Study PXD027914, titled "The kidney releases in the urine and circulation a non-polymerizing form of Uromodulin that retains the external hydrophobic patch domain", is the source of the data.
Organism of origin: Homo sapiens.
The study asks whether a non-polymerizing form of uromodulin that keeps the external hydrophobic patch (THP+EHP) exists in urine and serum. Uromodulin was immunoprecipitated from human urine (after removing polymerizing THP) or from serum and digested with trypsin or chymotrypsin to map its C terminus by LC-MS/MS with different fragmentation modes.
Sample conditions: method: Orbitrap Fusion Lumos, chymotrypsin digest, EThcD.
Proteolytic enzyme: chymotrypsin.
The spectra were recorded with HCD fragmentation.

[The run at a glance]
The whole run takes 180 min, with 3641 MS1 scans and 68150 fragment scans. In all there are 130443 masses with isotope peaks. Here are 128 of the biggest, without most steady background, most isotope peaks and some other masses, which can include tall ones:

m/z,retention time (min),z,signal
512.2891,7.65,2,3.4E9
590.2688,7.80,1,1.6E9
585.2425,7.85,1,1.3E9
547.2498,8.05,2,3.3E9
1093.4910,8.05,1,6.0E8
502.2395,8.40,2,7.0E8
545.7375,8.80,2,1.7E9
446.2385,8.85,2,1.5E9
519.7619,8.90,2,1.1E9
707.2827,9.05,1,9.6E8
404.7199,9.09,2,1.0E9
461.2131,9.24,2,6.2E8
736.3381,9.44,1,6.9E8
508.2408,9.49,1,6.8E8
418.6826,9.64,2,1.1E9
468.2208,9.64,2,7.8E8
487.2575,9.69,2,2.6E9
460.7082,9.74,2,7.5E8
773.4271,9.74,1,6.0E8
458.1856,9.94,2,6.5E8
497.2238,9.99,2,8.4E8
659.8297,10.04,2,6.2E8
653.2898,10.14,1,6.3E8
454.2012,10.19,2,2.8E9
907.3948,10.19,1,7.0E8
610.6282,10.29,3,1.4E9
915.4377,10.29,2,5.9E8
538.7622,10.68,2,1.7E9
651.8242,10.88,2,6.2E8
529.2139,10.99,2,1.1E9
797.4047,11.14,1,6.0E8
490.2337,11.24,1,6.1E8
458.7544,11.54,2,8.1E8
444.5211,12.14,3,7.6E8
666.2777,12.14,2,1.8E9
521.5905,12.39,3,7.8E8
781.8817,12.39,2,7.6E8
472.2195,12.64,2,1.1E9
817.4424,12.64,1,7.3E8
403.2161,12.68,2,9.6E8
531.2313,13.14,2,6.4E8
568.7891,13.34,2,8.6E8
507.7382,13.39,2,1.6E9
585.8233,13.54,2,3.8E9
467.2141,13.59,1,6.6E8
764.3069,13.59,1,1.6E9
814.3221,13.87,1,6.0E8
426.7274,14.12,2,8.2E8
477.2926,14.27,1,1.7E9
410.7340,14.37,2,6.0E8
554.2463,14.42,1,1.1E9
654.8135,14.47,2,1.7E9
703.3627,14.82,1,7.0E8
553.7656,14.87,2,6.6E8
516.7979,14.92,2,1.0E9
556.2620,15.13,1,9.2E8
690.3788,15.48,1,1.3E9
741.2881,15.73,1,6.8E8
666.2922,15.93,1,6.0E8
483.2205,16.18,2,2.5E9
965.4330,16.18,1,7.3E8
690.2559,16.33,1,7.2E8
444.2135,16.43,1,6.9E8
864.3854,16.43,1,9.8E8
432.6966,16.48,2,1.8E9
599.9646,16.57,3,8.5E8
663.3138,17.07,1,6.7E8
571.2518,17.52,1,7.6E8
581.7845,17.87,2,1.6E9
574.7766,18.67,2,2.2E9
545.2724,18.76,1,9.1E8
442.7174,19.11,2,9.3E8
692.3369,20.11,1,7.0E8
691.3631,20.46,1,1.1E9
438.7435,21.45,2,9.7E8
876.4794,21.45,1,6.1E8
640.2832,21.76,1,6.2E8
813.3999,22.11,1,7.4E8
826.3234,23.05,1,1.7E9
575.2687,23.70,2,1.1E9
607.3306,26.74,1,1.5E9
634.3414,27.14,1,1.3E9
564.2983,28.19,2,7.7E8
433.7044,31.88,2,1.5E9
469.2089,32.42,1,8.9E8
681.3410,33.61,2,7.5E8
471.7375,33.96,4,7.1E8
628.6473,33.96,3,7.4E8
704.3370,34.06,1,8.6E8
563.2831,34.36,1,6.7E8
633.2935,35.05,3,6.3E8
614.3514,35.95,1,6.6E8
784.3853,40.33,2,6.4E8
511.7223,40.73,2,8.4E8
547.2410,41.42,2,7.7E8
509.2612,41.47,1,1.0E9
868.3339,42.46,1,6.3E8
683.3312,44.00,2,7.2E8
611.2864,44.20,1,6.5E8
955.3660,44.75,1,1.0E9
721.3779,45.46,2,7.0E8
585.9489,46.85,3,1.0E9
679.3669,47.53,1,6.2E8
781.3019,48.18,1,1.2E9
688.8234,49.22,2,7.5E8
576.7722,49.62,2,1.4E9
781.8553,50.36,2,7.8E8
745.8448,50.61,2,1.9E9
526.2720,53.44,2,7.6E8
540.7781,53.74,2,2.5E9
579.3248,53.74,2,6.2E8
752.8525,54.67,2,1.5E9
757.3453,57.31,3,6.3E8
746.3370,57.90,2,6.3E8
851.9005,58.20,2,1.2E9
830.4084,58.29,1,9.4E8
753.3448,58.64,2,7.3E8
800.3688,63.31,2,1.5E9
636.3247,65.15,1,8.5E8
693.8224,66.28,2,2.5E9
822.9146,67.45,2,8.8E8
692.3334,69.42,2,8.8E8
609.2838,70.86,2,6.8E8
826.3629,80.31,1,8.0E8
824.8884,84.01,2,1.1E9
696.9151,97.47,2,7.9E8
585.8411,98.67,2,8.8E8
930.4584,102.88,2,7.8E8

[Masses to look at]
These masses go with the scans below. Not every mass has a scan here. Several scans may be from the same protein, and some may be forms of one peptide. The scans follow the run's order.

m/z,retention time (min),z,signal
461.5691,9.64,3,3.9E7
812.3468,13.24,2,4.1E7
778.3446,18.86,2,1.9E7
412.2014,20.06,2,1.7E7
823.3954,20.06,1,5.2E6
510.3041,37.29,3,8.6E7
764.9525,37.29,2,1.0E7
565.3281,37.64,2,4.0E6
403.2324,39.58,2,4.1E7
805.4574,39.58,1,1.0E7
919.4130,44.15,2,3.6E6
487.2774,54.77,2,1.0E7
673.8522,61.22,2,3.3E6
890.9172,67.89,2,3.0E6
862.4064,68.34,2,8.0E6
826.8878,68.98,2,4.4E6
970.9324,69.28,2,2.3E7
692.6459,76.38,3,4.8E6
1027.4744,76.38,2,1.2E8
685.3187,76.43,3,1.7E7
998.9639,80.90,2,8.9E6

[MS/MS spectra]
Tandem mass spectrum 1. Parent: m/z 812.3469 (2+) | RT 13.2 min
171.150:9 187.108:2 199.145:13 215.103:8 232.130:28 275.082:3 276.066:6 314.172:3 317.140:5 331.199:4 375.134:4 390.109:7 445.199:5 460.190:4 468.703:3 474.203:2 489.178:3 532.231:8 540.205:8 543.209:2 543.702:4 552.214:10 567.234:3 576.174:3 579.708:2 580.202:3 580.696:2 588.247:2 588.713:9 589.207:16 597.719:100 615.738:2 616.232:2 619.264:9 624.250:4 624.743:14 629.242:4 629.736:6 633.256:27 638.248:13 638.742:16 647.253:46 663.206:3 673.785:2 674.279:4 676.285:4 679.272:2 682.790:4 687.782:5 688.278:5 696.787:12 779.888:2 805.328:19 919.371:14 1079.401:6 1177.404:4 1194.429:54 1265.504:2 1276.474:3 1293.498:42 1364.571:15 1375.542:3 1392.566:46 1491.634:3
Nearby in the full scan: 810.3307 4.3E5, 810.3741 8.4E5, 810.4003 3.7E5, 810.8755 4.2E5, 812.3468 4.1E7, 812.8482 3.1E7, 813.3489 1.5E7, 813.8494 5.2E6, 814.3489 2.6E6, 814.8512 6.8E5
Best candidate: C(+57.02)RQSSGENC(+57.02)DVVVN
Estimated probability: 0.99
Identified fragments: y2 at 232.13; y3 at 331.20; b2 at 317.14; b3 at 445.20; b4 at 532.23; b5 at 619.26; b6 at 676.29; b7 at 805.33; b8 at 919.37; b8²⁺ at 460.19; b9 at 1079.40; b9²⁺ at 540.21; b10 at 1194.43; b10²⁺ at 597.72; b11 at 1293.50; b11²⁺ at 647.25; b12 at 1392.57; b12²⁺ at 696.79; b13 at 1491.63; y2-NH3 at 215.10; y3-NH3 at 314.17; b10-NH3 at 1177.40; b10-H2O²⁺ at 588.71; b10-NH3²⁺ at 589.21; b11-NH3 at 1276.47; b11-H2O²⁺ at 638.25; b11-NH3²⁺ at 638.74; b12-NH3 at 1375.54; b12-H2O²⁺ at 687.78; b12-NH3²⁺ at 688.28; a11 at 1265.50; a12 at 1364.57; int. VV-CO at 171.15; int. VV at 199.15; int. NC(+57.02) at 275.08; int. C(+57.02)D at 276.07; int. C(+57.02)DV at 375.13; int. NC(+57.02)D at 390.11; int. C(+57.02)DVV at 474.20; int. NC(+57.02)DV at 489.18

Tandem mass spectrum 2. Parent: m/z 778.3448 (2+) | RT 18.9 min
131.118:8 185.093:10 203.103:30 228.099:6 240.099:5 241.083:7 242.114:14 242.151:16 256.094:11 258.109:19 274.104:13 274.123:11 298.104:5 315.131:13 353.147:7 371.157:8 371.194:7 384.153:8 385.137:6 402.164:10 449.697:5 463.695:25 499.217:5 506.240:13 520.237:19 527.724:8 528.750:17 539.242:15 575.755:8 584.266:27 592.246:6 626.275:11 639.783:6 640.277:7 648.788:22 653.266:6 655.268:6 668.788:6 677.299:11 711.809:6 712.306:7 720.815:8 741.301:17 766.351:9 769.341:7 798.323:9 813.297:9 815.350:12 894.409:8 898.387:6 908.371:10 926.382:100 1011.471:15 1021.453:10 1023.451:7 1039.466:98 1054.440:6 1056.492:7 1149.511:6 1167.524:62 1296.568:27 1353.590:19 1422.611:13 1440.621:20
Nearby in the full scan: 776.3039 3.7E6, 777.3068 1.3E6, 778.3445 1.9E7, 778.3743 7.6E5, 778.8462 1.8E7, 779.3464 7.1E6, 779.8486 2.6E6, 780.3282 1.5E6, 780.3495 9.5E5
Best candidate: LC(+57.02)GAHSDGQLQEGSP
Estimated probability: 0.99
Identified fragments: y2 at 203.10; b2 at 274.12; b5 at 539.24; b6 at 626.28; b7 at 741.30; b7²⁺ at 371.16; b8 at 798.32; b9 at 926.38; b9²⁺ at 463.70; b10 at 1039.47; b10²⁺ at 520.24; b11 at 1167.52; b11²⁺ at 584.27; b12 at 1296.57; b12²⁺ at 648.79; b13 at 1353.59; b13²⁺ at 677.30; b14 at 1440.62; b14²⁺ at 720.82; y2-H2O at 185.09; y3-H2O at 242.11; y5-H2O at 499.22; b9-H2O at 908.37; b10-H2O at 1021.45; b11-H2O at 1149.51; b11-NH3²⁺ at 575.76; b12-H2O²⁺ at 639.78; b12-NH3²⁺ at 640.28; b13-NH3²⁺ at 668.79; b14-H2O at 1422.61; b14-H2O²⁺ at 711.81; b14-NH3²⁺ at 712.31; a9 at 898.39; a10 at 1011.47; precursor-H2O²⁺ at 769.34; int. QE-H2O at 240.10; int. QL at 242.15; int. EGS-H2O at 256.09; int. QE at 258.11; int. EGS at 274.10; int. QEG at 315.13; int. LQE at 371.19; int. QEGS at 402.16

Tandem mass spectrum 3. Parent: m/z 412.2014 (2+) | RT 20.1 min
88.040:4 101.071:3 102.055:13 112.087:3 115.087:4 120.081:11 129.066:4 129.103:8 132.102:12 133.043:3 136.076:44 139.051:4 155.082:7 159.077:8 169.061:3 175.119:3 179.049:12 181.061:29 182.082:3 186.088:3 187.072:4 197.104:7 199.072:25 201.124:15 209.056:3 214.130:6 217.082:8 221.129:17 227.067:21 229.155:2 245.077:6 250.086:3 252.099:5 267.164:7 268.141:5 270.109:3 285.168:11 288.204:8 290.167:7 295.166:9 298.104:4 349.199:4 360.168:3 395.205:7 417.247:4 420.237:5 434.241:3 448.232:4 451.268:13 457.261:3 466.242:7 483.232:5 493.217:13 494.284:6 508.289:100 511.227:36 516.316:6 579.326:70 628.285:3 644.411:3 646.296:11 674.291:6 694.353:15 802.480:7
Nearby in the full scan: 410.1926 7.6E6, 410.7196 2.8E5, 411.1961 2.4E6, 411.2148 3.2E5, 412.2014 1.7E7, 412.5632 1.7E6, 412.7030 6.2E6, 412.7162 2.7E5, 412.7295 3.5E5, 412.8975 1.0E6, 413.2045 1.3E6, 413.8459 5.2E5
Best candidate: EDAGRYL
Estimated probability: 0.99
Identified fragments: y1 at 132.10; y2 at 295.17; y3 at 451.27; y4 at 508.29; y5 at 579.33; y5²⁺ at 290.17; y6 at 694.35; b2 at 245.08; y3-NH3 at 434.24; b2-H2O at 227.07; b3-H2O at 298.10; b5-H2O at 511.23; b6-H2O at 674.29; a1 at 102.06; a2 at 217.08; int. AG-CO at 101.07; int. AG at 129.07; int. DA-CO at 159.08; int. DA at 187.07; int. GR at 214.13; int. AGR at 285.17; int. AGRY at 448.23; Imm-D at 88.04; Imm-R-NH3 at 112.09; Imm-Y at 136.08

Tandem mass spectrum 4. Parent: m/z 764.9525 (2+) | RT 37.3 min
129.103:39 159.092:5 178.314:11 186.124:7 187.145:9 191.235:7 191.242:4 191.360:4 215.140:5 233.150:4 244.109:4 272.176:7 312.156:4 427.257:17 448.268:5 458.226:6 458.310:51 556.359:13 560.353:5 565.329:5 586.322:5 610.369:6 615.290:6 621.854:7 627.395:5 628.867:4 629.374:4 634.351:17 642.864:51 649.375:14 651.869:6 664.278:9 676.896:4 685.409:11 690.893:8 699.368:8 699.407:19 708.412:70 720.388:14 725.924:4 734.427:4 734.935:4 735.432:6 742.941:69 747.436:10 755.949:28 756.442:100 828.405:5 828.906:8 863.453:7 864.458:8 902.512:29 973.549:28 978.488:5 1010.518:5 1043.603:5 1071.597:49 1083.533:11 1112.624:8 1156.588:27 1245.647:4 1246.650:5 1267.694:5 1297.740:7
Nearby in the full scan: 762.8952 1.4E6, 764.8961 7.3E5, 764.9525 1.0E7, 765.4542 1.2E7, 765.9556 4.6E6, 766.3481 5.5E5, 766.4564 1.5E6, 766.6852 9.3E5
Best candidate: TLGKRAPAFEGRIL
Estimated probability: 0.99
Identified fragments: y4 at 458.31; y6 at 734.43; y8 at 902.51; y9 at 973.55; y10²⁺ at 565.33; y11²⁺ at 629.37; b2 at 215.14; b5 at 556.36; b6 at 627.40; b10 at 1071.60; b12²⁺ at 642.86; b13²⁺ at 699.41; y10-NH3 at 1112.62; y12-NH3 at 1297.74; y12-NH3²⁺ at 649.38; b6-NH3 at 610.37; b12-NH3 at 1267.69; b12-NH3²⁺ at 634.35; b13-NH3²⁺ at 690.89; a2 at 187.15; a10 at 1043.60; precursor-H2O²⁺ at 755.95; precursor-NH3²⁺ at 756.44; int. GK at 186.12

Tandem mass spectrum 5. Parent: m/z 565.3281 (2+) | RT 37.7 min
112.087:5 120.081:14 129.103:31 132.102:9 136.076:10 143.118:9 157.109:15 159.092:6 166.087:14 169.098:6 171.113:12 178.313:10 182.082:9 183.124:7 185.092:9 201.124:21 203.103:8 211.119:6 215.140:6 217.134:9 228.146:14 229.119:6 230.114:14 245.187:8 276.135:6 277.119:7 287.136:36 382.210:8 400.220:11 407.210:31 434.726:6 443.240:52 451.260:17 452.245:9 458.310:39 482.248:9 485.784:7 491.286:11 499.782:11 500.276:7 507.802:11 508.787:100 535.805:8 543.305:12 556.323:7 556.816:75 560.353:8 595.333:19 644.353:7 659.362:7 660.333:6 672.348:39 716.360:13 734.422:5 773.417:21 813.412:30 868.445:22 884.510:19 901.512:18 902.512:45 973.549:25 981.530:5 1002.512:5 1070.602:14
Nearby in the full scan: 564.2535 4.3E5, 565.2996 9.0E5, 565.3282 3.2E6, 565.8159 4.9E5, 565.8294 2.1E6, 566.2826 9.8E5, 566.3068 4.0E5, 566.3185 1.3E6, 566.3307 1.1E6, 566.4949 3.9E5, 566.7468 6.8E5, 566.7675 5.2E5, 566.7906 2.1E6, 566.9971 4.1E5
Relative to scan 4, the neutral mass is about 399.25 Da lighter. The peaks in common include scan 4's y4, y6, y8 and y9. Shifted by that mass, divided by the ion's charge: scan 4's b6 to 228.15 (b2 here), b10 to 672.35 (b6 here), b12²⁺ to 443.24 (b8²⁺ here), b13²⁺ to 499.78 (b9²⁺ here).
Best candidate: RAPAFEGRIL
Estimated probability: 0.99
Identified fragments: y1 at 132.10; y2 at 245.19; y4 at 458.31; y6 at 734.42; y8 at 902.51; y9 at 973.55; b2 at 228.15; b5 at 543.31; b6 at 672.35; b8²⁺ at 443.24; b9²⁺ at 499.78; y8-H2O at 884.51; b2-NH3 at 211.12; b8-NH3 at 868.45; b8-NH3²⁺ at 434.73; b9-NH3 at 981.53; a6 at 644.35; precursor-H2O²⁺ at 556.32; precursor-NH3²⁺ at 556.82; Imm-R-NH3 at 112.09; Imm-F at 120.08

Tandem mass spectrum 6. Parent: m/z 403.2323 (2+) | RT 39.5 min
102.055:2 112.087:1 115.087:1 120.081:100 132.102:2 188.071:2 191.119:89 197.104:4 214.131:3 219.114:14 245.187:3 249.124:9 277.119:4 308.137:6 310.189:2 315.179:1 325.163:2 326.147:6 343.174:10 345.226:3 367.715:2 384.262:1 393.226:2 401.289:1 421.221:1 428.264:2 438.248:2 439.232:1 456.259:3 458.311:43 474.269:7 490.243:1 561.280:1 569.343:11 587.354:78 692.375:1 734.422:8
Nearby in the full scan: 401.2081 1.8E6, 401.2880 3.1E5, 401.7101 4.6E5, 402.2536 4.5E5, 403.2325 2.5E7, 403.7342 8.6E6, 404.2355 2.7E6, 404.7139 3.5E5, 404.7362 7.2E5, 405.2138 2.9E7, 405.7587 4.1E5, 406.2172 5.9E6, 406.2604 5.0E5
Relative to scan 5, the neutral mass is about 324.19 Da lighter. Recurring here: scan 5's y1, y2, y4 and y6. Moved by the same mass: that scan's b5 to 219.11 (b2 here).
Best candidate: AFEGRIL
Estimated probability: 0.99
Identified fragments: y1 at 132.10; y2 at 245.19; y3 at 401.29; y4 at 458.31; y5 at 587.35; y6 at 734.42; y6²⁺ at 367.72; b2 at 219.11; b5 at 561.28; y3-NH3 at 384.26; y5-H2O at 569.34; a2 at 191.12; int. GR at 214.13; int. FE-CO at 249.12; int. FE at 277.12; int. EGR-H2O at 325.16; int. EGR at 343.17; int. EGRI at 456.26; int. FEGR at 490.24; Imm-E at 102.06; Imm-R-NH3 at 112.09; Imm-F at 120.08

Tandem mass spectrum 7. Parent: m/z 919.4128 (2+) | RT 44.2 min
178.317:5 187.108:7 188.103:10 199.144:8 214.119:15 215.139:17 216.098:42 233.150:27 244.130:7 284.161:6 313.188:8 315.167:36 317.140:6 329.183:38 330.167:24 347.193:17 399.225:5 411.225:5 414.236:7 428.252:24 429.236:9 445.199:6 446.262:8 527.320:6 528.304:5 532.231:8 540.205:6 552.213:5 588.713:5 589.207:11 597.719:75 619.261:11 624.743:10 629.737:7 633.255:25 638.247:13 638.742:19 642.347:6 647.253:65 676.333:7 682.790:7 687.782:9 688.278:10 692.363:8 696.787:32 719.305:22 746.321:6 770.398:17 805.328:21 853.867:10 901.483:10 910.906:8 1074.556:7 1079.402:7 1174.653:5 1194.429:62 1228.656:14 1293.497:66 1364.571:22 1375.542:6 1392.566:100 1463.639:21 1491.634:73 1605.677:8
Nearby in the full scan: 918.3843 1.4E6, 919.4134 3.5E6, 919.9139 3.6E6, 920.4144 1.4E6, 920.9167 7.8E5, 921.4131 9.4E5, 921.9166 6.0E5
Relative to scan 1, the neutral mass is about 214.13 Da heavier. Recurring here: scan 1's b9²⁺, b10, b10²⁺, b11, b11²⁺, b12, b12²⁺ and b13. Shifted by that mass: that scan's y2 to 446.26 (y4 here).
Best candidate: C(+57.02)RQSSGENC(+57.02)DVVVNTL
Estimated probability: 0.99
Identified fragments: y2 at 233.15; y3 at 347.19; y4 at 446.26; b2 at 317.14; b3 at 445.20; b4 at 532.23; b5 at 619.26; b7 at 805.33; b9 at 1079.40; b9²⁺ at 540.21; b10 at 1194.43; b10²⁺ at 597.72; b11 at 1293.50; b11²⁺ at 647.25; b12 at 1392.57; b12²⁺ at 696.79; b13 at 1491.63; b13²⁺ at 746.32; b14 at 1605.68; b15²⁺ at 853.87; y2-H2O at 215.14; y3-H2O at 329.18; y3-NH3 at 330.17; y4-H2O at 428.25; y4-NH3 at 429.24; y5-H2O at 527.32; y5-NH3 at 528.30; b10-H2O²⁺ at 588.71; b10-NH3²⁺ at 589.21; b11-H2O²⁺ at 638.25; b11-NH3²⁺ at 638.74; b12-NH3 at 1375.54; b12-H2O²⁺ at 687.78; b12-NH3²⁺ at 688.28; a12 at 1364.57; a13 at 1463.64; precursor-NH3²⁺ at 910.91; int. QS-CO at 188.10; int. VV at 199.14; int. VN at 214.12; int. QS at 216.10; int. VVN at 313.19; int. VNT at 315.17; int. VVNT at 414.24

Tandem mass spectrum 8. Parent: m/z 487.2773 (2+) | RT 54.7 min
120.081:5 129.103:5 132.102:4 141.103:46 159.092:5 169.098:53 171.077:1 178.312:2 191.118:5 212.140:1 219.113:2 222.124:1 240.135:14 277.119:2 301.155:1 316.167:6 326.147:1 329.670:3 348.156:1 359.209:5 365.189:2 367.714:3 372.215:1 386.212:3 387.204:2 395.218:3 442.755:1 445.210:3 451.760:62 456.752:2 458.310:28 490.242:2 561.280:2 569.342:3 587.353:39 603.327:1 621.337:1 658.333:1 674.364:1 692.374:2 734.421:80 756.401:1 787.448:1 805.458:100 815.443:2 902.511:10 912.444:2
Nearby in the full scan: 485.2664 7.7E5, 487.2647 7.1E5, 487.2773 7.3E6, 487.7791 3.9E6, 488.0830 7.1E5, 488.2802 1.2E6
Relative to scan 5, the neutral mass is about 156.10 Da lighter. Shared peaks include that scan's y1, y4, y6 and y8. Moved by the same mass, divided by the ion's charge: that scan's b5 to 387.20 (b4 here), b8²⁺ to 365.19 (b7²⁺ here).
Best candidate: APAFEGRIL
Estimated probability: 0.99
Identified fragments: y1 at 132.10; y4 at 458.31; y5 at 587.35; y6 at 734.42; y6²⁺ at 367.71; y7 at 805.46; y8 at 902.51; y8²⁺ at 451.76; b2 at 169.10; b3 at 240.14; b4 at 387.20; b7²⁺ at 365.19; y5-H2O at 569.34; y7-H2O at 787.45; y8-H2O²⁺ at 442.76; b3-H2O at 222.12; a2 at 141.10; a3 at 212.14; a4 at 359.21; int. AF-CO at 191.12; int. AF at 219.11; int. FE at 277.12; int. PAF at 316.17; int. AFE at 348.16; int. PAFE at 445.21; int. FEGR at 490.24; int. PAFEGR at 658.33; Imm-F at 120.08

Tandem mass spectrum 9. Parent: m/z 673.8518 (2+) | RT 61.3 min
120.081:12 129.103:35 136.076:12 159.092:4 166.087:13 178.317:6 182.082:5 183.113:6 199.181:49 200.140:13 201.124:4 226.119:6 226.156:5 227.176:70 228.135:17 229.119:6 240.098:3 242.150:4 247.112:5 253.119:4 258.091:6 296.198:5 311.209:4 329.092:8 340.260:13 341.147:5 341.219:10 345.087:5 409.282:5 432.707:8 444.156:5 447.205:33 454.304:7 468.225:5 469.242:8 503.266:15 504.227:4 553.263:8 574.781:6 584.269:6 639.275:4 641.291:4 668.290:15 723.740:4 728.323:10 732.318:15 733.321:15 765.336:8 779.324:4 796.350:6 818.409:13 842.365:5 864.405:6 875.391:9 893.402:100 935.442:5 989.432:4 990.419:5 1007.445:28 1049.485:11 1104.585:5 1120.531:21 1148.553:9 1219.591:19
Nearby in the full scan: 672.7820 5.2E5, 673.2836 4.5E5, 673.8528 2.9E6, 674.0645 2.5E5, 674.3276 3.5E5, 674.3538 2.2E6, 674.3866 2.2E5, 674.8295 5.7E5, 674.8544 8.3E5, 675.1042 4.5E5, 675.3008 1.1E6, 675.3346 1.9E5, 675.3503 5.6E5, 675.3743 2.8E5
Best candidate: ILLNPQDKDGSF
Estimated probability: 0.99
Identified fragments: y1 at 166.09; y2 at 253.12; y5 at 553.26; y6 at 668.29; y7 at 796.35; y8 at 893.40; y8²⁺ at 447.21; y9 at 1007.45; y9²⁺ at 504.23; y10 at 1120.53; b2 at 227.18; b3 at 340.26; b4 at 454.30; y7-NH3 at 779.32; y8-H2O at 875.39; y9-H2O at 989.43; y9-NH3 at 990.42; a2 at 199.18; int. LN-CO at 200.14; int. PQ at 226.12; int. LN at 228.14; int. PQD at 341.15; int. LLN at 341.22; int. PQDK at 469.24; int. PQDKD at 584.27; int. PQDKDG at 641.29; Imm-F at 120.08

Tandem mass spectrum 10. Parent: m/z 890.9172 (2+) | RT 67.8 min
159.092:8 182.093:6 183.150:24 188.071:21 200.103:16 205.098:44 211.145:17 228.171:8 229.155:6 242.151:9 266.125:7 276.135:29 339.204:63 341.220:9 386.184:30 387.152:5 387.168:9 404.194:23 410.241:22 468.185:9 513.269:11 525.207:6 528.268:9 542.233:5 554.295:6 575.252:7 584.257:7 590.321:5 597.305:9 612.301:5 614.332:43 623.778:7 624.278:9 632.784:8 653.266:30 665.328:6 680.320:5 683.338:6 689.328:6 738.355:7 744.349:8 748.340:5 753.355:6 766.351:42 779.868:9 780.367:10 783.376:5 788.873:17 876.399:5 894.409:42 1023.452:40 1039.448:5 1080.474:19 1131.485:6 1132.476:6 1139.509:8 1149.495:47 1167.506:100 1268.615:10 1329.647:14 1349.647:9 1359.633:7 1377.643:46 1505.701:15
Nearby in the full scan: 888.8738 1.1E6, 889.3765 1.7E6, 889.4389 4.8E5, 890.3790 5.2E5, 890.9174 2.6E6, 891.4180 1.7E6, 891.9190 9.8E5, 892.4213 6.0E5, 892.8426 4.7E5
Best candidate: GAHSDGQLQEGSPIQAW
Estimated probability: 0.99
Identified fragments: y1 at 205.10; y2 at 276.14; y3 at 404.19; y5 at 614.33; b3 at 266.13; b5 at 468.19; b6 at 525.21; b7 at 653.27; b8 at 766.35; b9 at 894.41; b10 at 1023.45; b11 at 1080.47; b12 at 1167.51; b12²⁺ at 584.26; b13²⁺ at 632.78; b14 at 1377.64; b14²⁺ at 689.33; b15 at 1505.70; b15²⁺ at 753.36; b16²⁺ at 788.87; y3-H2O at 386.18; y3-NH3 at 387.17; y5-NH3 at 597.31; b8-H2O at 748.34; b9-H2O at 876.40; b12-H2O at 1149.50; b12-H2O²⁺ at 575.25; b13-H2O²⁺ at 623.78; b14-H2O at 1359.63; b14-H2O²⁺ at 680.32; b15-H2O²⁺ at 744.35; b16-H2O²⁺ at 779.87; b16-NH3²⁺ at 780.37; a8 at 738.36; a12 at 1139.51; a14 at 1349.65; int. PI-CO at 183.15; int. QA at 200.10; int. PI at 211.15; int. QL at 242.15; int. PIQ at 339.20; int. PIQA at 410.24; Imm-W at 159.09; b13-H2O²⁺+i at 624.28

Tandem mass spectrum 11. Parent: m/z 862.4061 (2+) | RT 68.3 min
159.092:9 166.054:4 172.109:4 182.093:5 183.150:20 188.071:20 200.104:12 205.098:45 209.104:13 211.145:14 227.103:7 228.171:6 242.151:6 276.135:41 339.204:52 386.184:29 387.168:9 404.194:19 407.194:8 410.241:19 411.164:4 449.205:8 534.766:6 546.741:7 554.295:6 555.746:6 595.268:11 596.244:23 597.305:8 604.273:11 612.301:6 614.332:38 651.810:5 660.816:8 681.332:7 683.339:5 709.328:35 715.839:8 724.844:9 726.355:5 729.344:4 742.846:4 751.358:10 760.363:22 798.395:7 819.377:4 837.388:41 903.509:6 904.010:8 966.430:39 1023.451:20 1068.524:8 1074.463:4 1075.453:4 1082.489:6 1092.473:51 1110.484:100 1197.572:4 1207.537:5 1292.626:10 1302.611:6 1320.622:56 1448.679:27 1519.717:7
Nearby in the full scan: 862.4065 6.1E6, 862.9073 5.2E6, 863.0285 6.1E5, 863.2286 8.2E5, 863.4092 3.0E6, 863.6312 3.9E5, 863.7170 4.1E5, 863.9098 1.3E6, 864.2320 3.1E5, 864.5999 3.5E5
Against scan 10, this peptide measures about 57.02 Da lighter. Recurring here: scan 10's y1, y2, y3 and y5. Shifted by that mass: scan 10's b3 to 209.10 (b2 here), b5 to 411.16 (b4 here), b7 to 596.24 (b6 here), b8 to 709.33 (b7 here), b9 to 837.39 (b8 here).
Best candidate: AHSDGQLQEGSPIQAW
Estimated probability: 0.99
Identified fragments: y1 at 205.10; y2 at 276.14; y3 at 404.19; y5 at 614.33; b2 at 209.10; b4 at 411.16; b6 at 596.24; b7 at 709.33; b8 at 837.39; b9 at 966.43; b10 at 1023.45; b11 at 1110.48; b11²⁺ at 555.75; b12 at 1207.54; b12²⁺ at 604.27; b13 at 1320.62; b13²⁺ at 660.82; b14 at 1448.68; b14²⁺ at 724.84; b15 at 1519.72; b15²⁺ at 760.36; y3-H2O at 386.18; y3-NH3 at 387.17; y5-NH3 at 597.31; b8-H2O at 819.38; b11-H2O at 1092.47; b11-H2O²⁺ at 546.74; b12-H2O²⁺ at 595.27; b13-H2O at 1302.61; b13-H2O²⁺ at 651.81; b14-H2O²⁺ at 715.84; b15-H2O²⁺ at 751.36; a7 at 681.33; a11 at 1082.49; a13 at 1292.63; int. QA-CO at 172.11; int. PI-CO at 183.15; int. QA at 200.10; int. PI at 211.15; int. QL at 242.15; int. PIQ at 339.20; int. PIQA at 410.24; Imm-W at 159.09

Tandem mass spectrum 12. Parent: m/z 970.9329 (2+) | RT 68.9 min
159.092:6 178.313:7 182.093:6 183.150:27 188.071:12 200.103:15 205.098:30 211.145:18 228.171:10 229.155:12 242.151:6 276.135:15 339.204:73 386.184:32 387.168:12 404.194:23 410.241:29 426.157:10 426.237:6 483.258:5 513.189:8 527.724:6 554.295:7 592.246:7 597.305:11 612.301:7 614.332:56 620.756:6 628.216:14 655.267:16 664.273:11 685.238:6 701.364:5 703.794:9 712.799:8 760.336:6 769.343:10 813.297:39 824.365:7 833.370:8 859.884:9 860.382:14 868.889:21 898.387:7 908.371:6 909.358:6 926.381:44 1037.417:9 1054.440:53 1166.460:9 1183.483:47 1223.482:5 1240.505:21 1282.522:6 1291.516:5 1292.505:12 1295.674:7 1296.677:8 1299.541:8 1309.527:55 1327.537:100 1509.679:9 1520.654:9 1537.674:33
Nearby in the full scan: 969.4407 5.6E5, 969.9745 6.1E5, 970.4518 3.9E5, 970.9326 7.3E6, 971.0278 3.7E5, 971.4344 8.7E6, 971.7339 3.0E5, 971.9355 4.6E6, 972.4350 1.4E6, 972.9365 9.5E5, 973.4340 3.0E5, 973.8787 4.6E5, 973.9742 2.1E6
Against scan 10, this peptide measures about 160.03 Da heavier. The peaks in common include scan 10's y1, y2, y3 and y5. Shifted by that mass: scan 10's b3 to 426.16 (b4 here), b5 to 628.22 (b6 here), b6 to 685.24 (b7 here), b7 to 813.30 (b8 here), b8 to 926.38 (b9 here).
Best candidate: C(+57.02)GAHSDGQLQEGSPIQAW
Estimated probability: 0.99
Identified fragments: y1 at 205.10; y2 at 276.14; y3 at 404.19; y5 at 614.33; y6 at 701.36; b4 at 426.16; b5 at 513.19; b6 at 628.22; b7 at 685.24; b8 at 813.30; b9 at 926.38; b10 at 1054.44; b10²⁺ at 527.72; b11 at 1183.48; b11²⁺ at 592.25; b12 at 1240.51; b12²⁺ at 620.76; b13 at 1327.54; b13²⁺ at 664.27; b14²⁺ at 712.80; b15 at 1537.67; b15²⁺ at 769.34; b16²⁺ at 833.37; b17²⁺ at 868.89; y3-H2O at 386.18; y3-NH3 at 387.17; y5-NH3 at 597.31; b9-H2O at 908.37; b9-NH3 at 909.36; b10-NH3 at 1037.42; b11-NH3 at 1166.46; b12-NH3 at 1223.48; b13-H2O at 1309.53; b13-H2O²⁺ at 655.27; b14-H2O²⁺ at 703.79; b15-NH3 at 1520.65; b15-H2O²⁺ at 760.34; b16-H2O²⁺ at 824.37; b17-H2O²⁺ at 859.88; b17-NH3²⁺ at 860.38; a9 at 898.39; a13 at 1299.54; a15 at 1509.68; int. PI-CO at 183.15; int. QA at 200.10; int. PI at 211.15; int. QL at 242.15; int. PIQ at 339.20; int. PIQA at 410.24; int. SPIQ at 426.24; Imm-W at 159.09

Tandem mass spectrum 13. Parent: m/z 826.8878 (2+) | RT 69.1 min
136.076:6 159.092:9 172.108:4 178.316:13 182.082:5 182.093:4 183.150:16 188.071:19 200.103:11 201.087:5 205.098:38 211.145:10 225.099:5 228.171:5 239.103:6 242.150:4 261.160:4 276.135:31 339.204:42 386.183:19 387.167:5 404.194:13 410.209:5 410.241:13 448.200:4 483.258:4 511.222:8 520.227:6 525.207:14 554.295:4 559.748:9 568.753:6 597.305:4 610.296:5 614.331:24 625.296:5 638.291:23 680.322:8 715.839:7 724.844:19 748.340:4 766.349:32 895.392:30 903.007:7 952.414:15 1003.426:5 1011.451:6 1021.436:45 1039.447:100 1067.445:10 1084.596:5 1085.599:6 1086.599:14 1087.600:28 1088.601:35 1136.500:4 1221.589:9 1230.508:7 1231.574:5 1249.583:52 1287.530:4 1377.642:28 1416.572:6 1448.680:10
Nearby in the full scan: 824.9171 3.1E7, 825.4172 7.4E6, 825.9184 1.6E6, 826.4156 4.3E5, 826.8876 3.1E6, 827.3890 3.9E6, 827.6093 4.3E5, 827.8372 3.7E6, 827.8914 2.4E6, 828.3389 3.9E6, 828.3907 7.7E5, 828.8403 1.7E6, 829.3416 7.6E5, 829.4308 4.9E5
Relative to scan 11, this peptide measures about 71.04 Da lighter. Recurring here: that scan's y1, y2, y3 and y5. Moved by the same mass: that scan's b6 to 525.21 (b5 here), b7 to 638.29 (b6 here), b8 to 766.35 (b7 here), b9 to 895.39 (b8 here), b10 to 952.41 (b9 here).
Best candidate: HSDGQLQEGSPIQAW
Estimated probability: 0.99
Identified fragments: y1 at 205.10; y2 at 276.14; y3 at 404.19; y5 at 614.33; b2 at 225.10; b5 at 525.21; b6 at 638.29; b7 at 766.35; b8 at 895.39; b8²⁺ at 448.20; b9 at 952.41; b10 at 1039.45; b10²⁺ at 520.23; b11 at 1136.50; b11²⁺ at 568.75; b12 at 1249.58; b12²⁺ at 625.30; b13 at 1377.64; b14 at 1448.68; b14²⁺ at 724.84; y3-H2O at 386.18; y3-NH3 at 387.17; y5-NH3 at 597.31; b7-H2O at 748.34; b10-H2O at 1021.44; b10-H2O²⁺ at 511.22; b11-H2O²⁺ at 559.75; b12-H2O at 1231.57; b13-H2O²⁺ at 680.32; b14-H2O²⁺ at 715.84; a6 at 610.30; a10 at 1011.45; a12 at 1221.59; int. QA-CO at 172.11; int. PI-CO at 183.15; int. QA at 200.10; int. PI at 211.15; int. QL at 242.15; int. PIQ at 339.20; int. PIQA at 410.24; Imm-W at 159.09

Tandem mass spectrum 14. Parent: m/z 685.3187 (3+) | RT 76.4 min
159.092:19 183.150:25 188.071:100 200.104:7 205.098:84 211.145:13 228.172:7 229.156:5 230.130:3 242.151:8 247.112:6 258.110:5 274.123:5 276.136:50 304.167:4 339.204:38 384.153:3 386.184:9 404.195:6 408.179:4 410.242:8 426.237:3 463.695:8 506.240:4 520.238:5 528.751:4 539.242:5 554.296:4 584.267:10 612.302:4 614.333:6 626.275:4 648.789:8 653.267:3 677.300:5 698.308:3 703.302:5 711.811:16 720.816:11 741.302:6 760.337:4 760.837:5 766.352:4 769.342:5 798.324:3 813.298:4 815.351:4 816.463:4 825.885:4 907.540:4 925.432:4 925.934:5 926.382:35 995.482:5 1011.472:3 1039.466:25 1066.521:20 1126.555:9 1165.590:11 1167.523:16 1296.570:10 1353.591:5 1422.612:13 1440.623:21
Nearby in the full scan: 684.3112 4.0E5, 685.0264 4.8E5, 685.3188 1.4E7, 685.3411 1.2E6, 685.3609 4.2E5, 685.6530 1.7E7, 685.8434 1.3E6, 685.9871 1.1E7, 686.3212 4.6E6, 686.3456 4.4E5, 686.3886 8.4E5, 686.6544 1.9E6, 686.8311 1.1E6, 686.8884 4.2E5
Against scan 12, the neutral mass is about 113.08 Da heavier. Shared peaks include scan 12's y1, y2, y3 and y5. Moved by the same mass: that scan's b4 to 539.24 (b5 here), b5 to 626.28 (b6 here), b6 to 741.30 (b7 here), b7 to 798.32 (b8 here), b8 to 926.38 (b9 here).
Best candidate: LC(+57.02)GAHSDGQLQEGSPIQAW
Estimated probability: 0.99
Identified fragments: y1 at 205.10; y2 at 276.14; y3 at 404.20; y5 at 614.33; b2 at 274.12; b5 at 539.24; b6 at 626.28; b7 at 741.30; b8 at 798.32; b9 at 926.38; b9²⁺ at 463.70; b10 at 1039.47; b10²⁺ at 520.24; b11 at 1167.52; b11²⁺ at 584.27; b12 at 1296.57; b12²⁺ at 648.79; b13 at 1353.59; b13²⁺ at 677.30; b14 at 1440.62; b14²⁺ at 720.82; b15²⁺ at 769.34; b16²⁺ at 825.89; b18²⁺ at 925.43; y3-H2O at 386.18; b14-H2O at 1422.61; b14-H2O²⁺ at 711.81; b15-H2O²⁺ at 760.34; a10 at 1011.47; int. PI-CO at 183.15; int. QA at 200.10; int. PI at 211.15; int. QL at 242.15; int. QE at 258.11; int. PIQ at 339.20; int. PIQA at 410.24; int. SPIQ at 426.24; Imm-W at 159.09; b15-H2O²⁺+i at 760.84; b18²⁺+i at 925.93

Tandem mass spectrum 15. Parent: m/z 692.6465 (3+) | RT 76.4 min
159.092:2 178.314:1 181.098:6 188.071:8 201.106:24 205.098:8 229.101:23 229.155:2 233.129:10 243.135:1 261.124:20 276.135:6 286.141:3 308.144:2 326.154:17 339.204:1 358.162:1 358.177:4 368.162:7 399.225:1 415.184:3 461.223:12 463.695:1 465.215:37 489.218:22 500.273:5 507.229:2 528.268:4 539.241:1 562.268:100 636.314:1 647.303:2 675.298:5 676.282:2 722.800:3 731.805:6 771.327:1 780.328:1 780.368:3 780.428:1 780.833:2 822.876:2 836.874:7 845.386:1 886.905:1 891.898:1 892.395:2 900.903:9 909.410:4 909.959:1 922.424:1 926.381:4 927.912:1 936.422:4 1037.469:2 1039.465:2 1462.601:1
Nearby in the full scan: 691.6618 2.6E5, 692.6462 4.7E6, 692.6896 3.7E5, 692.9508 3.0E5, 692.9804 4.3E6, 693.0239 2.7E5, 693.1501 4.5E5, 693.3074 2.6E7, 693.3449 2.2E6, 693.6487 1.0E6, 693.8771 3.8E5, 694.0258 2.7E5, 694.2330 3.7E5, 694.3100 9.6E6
Against scan 14, this peptide measures about 21.98 Da heavier. The peaks in common include that scan's b5, b9, b9²⁺, b10, y1 and y2. Shifted by that mass, divided by the ion's charge: scan 14's b14 to 1462.60, b14²⁺ to 731.81, b15²⁺ to 780.33, b16²⁺ to 836.87, b18²⁺ to 936.42.
Best candidate: LC(+57.02)GAHSDGQLQEGSPIQAW plus a sodium ion in place of a proton (+21.982 Da), site not determined
Estimated probability: 0.90
Identified fragments: y1 at 205.10; y2 at 276.14; y8 at 909.41; y9 at 1037.47; b5 at 539.24; b9 at 926.38; b9²⁺ at 463.70; b10 at 1039.47; b14 at 1462.60; b14²⁺ at 731.81; b15²⁺ at 780.33; b16²⁺ at 836.87; b17²⁺ at 900.90; b18²⁺ at 936.42; b14-H2O²⁺ at 722.80; b15-H2O²⁺ at 771.33; b17-H2O²⁺ at 891.90; b18-NH3²⁺ at 927.91; Imm-W at 159.09; b15²⁺+i at 780.83; b17-H2O²⁺+i at 892.40

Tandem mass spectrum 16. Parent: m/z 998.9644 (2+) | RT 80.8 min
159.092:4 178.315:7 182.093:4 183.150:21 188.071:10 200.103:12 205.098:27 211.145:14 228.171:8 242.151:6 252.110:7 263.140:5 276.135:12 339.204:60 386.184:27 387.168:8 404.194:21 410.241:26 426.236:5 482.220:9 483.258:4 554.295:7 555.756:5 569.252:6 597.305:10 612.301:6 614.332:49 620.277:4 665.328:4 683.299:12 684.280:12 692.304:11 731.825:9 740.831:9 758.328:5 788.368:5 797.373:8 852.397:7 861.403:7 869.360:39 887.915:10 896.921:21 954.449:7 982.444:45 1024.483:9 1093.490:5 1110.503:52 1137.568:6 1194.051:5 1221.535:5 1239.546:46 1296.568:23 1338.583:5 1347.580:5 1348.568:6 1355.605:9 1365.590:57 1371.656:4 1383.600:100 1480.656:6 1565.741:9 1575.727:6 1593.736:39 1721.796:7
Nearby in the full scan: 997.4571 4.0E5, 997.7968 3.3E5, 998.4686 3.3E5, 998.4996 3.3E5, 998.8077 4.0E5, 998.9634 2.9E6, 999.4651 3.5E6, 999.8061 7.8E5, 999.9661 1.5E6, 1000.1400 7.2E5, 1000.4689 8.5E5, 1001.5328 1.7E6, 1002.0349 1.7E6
Against scan 14, this peptide measures about 57.02 Da lighter. Shared peaks include that scan's y1, y2, y3 and y5. Moved by the same mass: that scan's b5 to 482.22, b6 to 569.25, b7 to 684.28, b9 to 869.36, b10 to 982.44.
Best candidate: LCGAHSDGQLQEGSPIQAW
Estimated probability: 0.99
Identified fragments: y1 at 205.10; y2 at 276.14; y3 at 404.19; y5 at 614.33; b5 at 482.22; b6 at 569.25; b7 at 684.28; b9 at 869.36; b10 at 982.44; b11 at 1110.50; b11²⁺ at 555.76; b12 at 1239.55; b12²⁺ at 620.28; b13 at 1296.57; b14 at 1383.60; b14²⁺ at 692.30; b15 at 1480.66; b15²⁺ at 740.83; b16 at 1593.74; b16²⁺ at 797.37; b17 at 1721.80; b17²⁺ at 861.40; b18²⁺ at 896.92; y3-H2O at 386.18; y3-NH3 at 387.17; y5-NH3 at 597.31; b12-H2O at 1221.54; b14-H2O at 1365.59; b14-H2O²⁺ at 683.30; b15-H2O²⁺ at 731.83; b16-H2O at 1575.73; b16-H2O²⁺ at 788.37; b17-H2O²⁺ at 852.40; b18-H2O²⁺ at 887.92; a10 at 954.45; a14 at 1355.61; a16 at 1565.74; int. PI-CO at 183.15; int. QA at 200.10; int. PI at 211.15; int. QL at 242.15; int. PIQ at 339.20; int. PIQA at 410.24; int. SPIQ at 426.24; Imm-W at 159.09

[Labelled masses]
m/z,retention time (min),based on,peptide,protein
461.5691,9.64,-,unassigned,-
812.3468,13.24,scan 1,C(+57.02)RQSSGENC(+57.02)DVVVN,PIGR
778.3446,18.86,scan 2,LC(+57.02)GAHSDGQLQEGSP,PIGR
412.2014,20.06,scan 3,EDAGRYL,PIGR (or a close relative)
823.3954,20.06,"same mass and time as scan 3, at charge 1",EDAGRYL,PIGR (or a close relative)
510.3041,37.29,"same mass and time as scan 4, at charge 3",TLGKRAPAFEGRIL,PIGR
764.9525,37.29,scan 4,TLGKRAPAFEGRIL,PIGR
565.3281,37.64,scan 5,RAPAFEGRIL,PIGR
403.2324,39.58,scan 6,AFEGRIL,PIGR
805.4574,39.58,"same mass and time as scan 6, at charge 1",AFEGRIL,PIGR
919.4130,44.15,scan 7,C(+57.02)RQSSGENC(+57.02)DVVVNTL,PIGR
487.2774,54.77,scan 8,APAFEGRIL,PIGR
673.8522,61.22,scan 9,ILLNPQDKDGSF,PIGR
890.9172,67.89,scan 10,GAHSDGQLQEGSPIQAW,PIGR
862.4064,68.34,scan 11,AHSDGQLQEGSPIQAW,PIGR
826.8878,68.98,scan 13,HSDGQLQEGSPIQAW,PIGR
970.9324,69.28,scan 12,C(+57.02)GAHSDGQLQEGSPIQAW,PIGR
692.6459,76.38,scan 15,LC(+57.02)GAHSDGQLQEGSPIQAW with a sodium ion in place of a proton (+21.982 Da); the site is not settled,PIGR
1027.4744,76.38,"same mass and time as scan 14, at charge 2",LC(+57.02)GAHSDGQLQEGSPIQAW,PIGR
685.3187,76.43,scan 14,LC(+57.02)GAHSDGQLQEGSPIQAW,PIGR
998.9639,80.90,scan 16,LCGAHSDGQLQEGSPIQAW,PIGR

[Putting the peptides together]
- Scans 1, 2, 3, 4, 5, 6, 7, 8, 9, 10, 11, 12, 13, 14, 15 and 16: 14 peptides of Polymeric immunoglobulin receptor (PIGR, P01833). These scans cover residues 271-308 and 318-342 of its 764 residues. 1 of the peptides could also come from a close relative.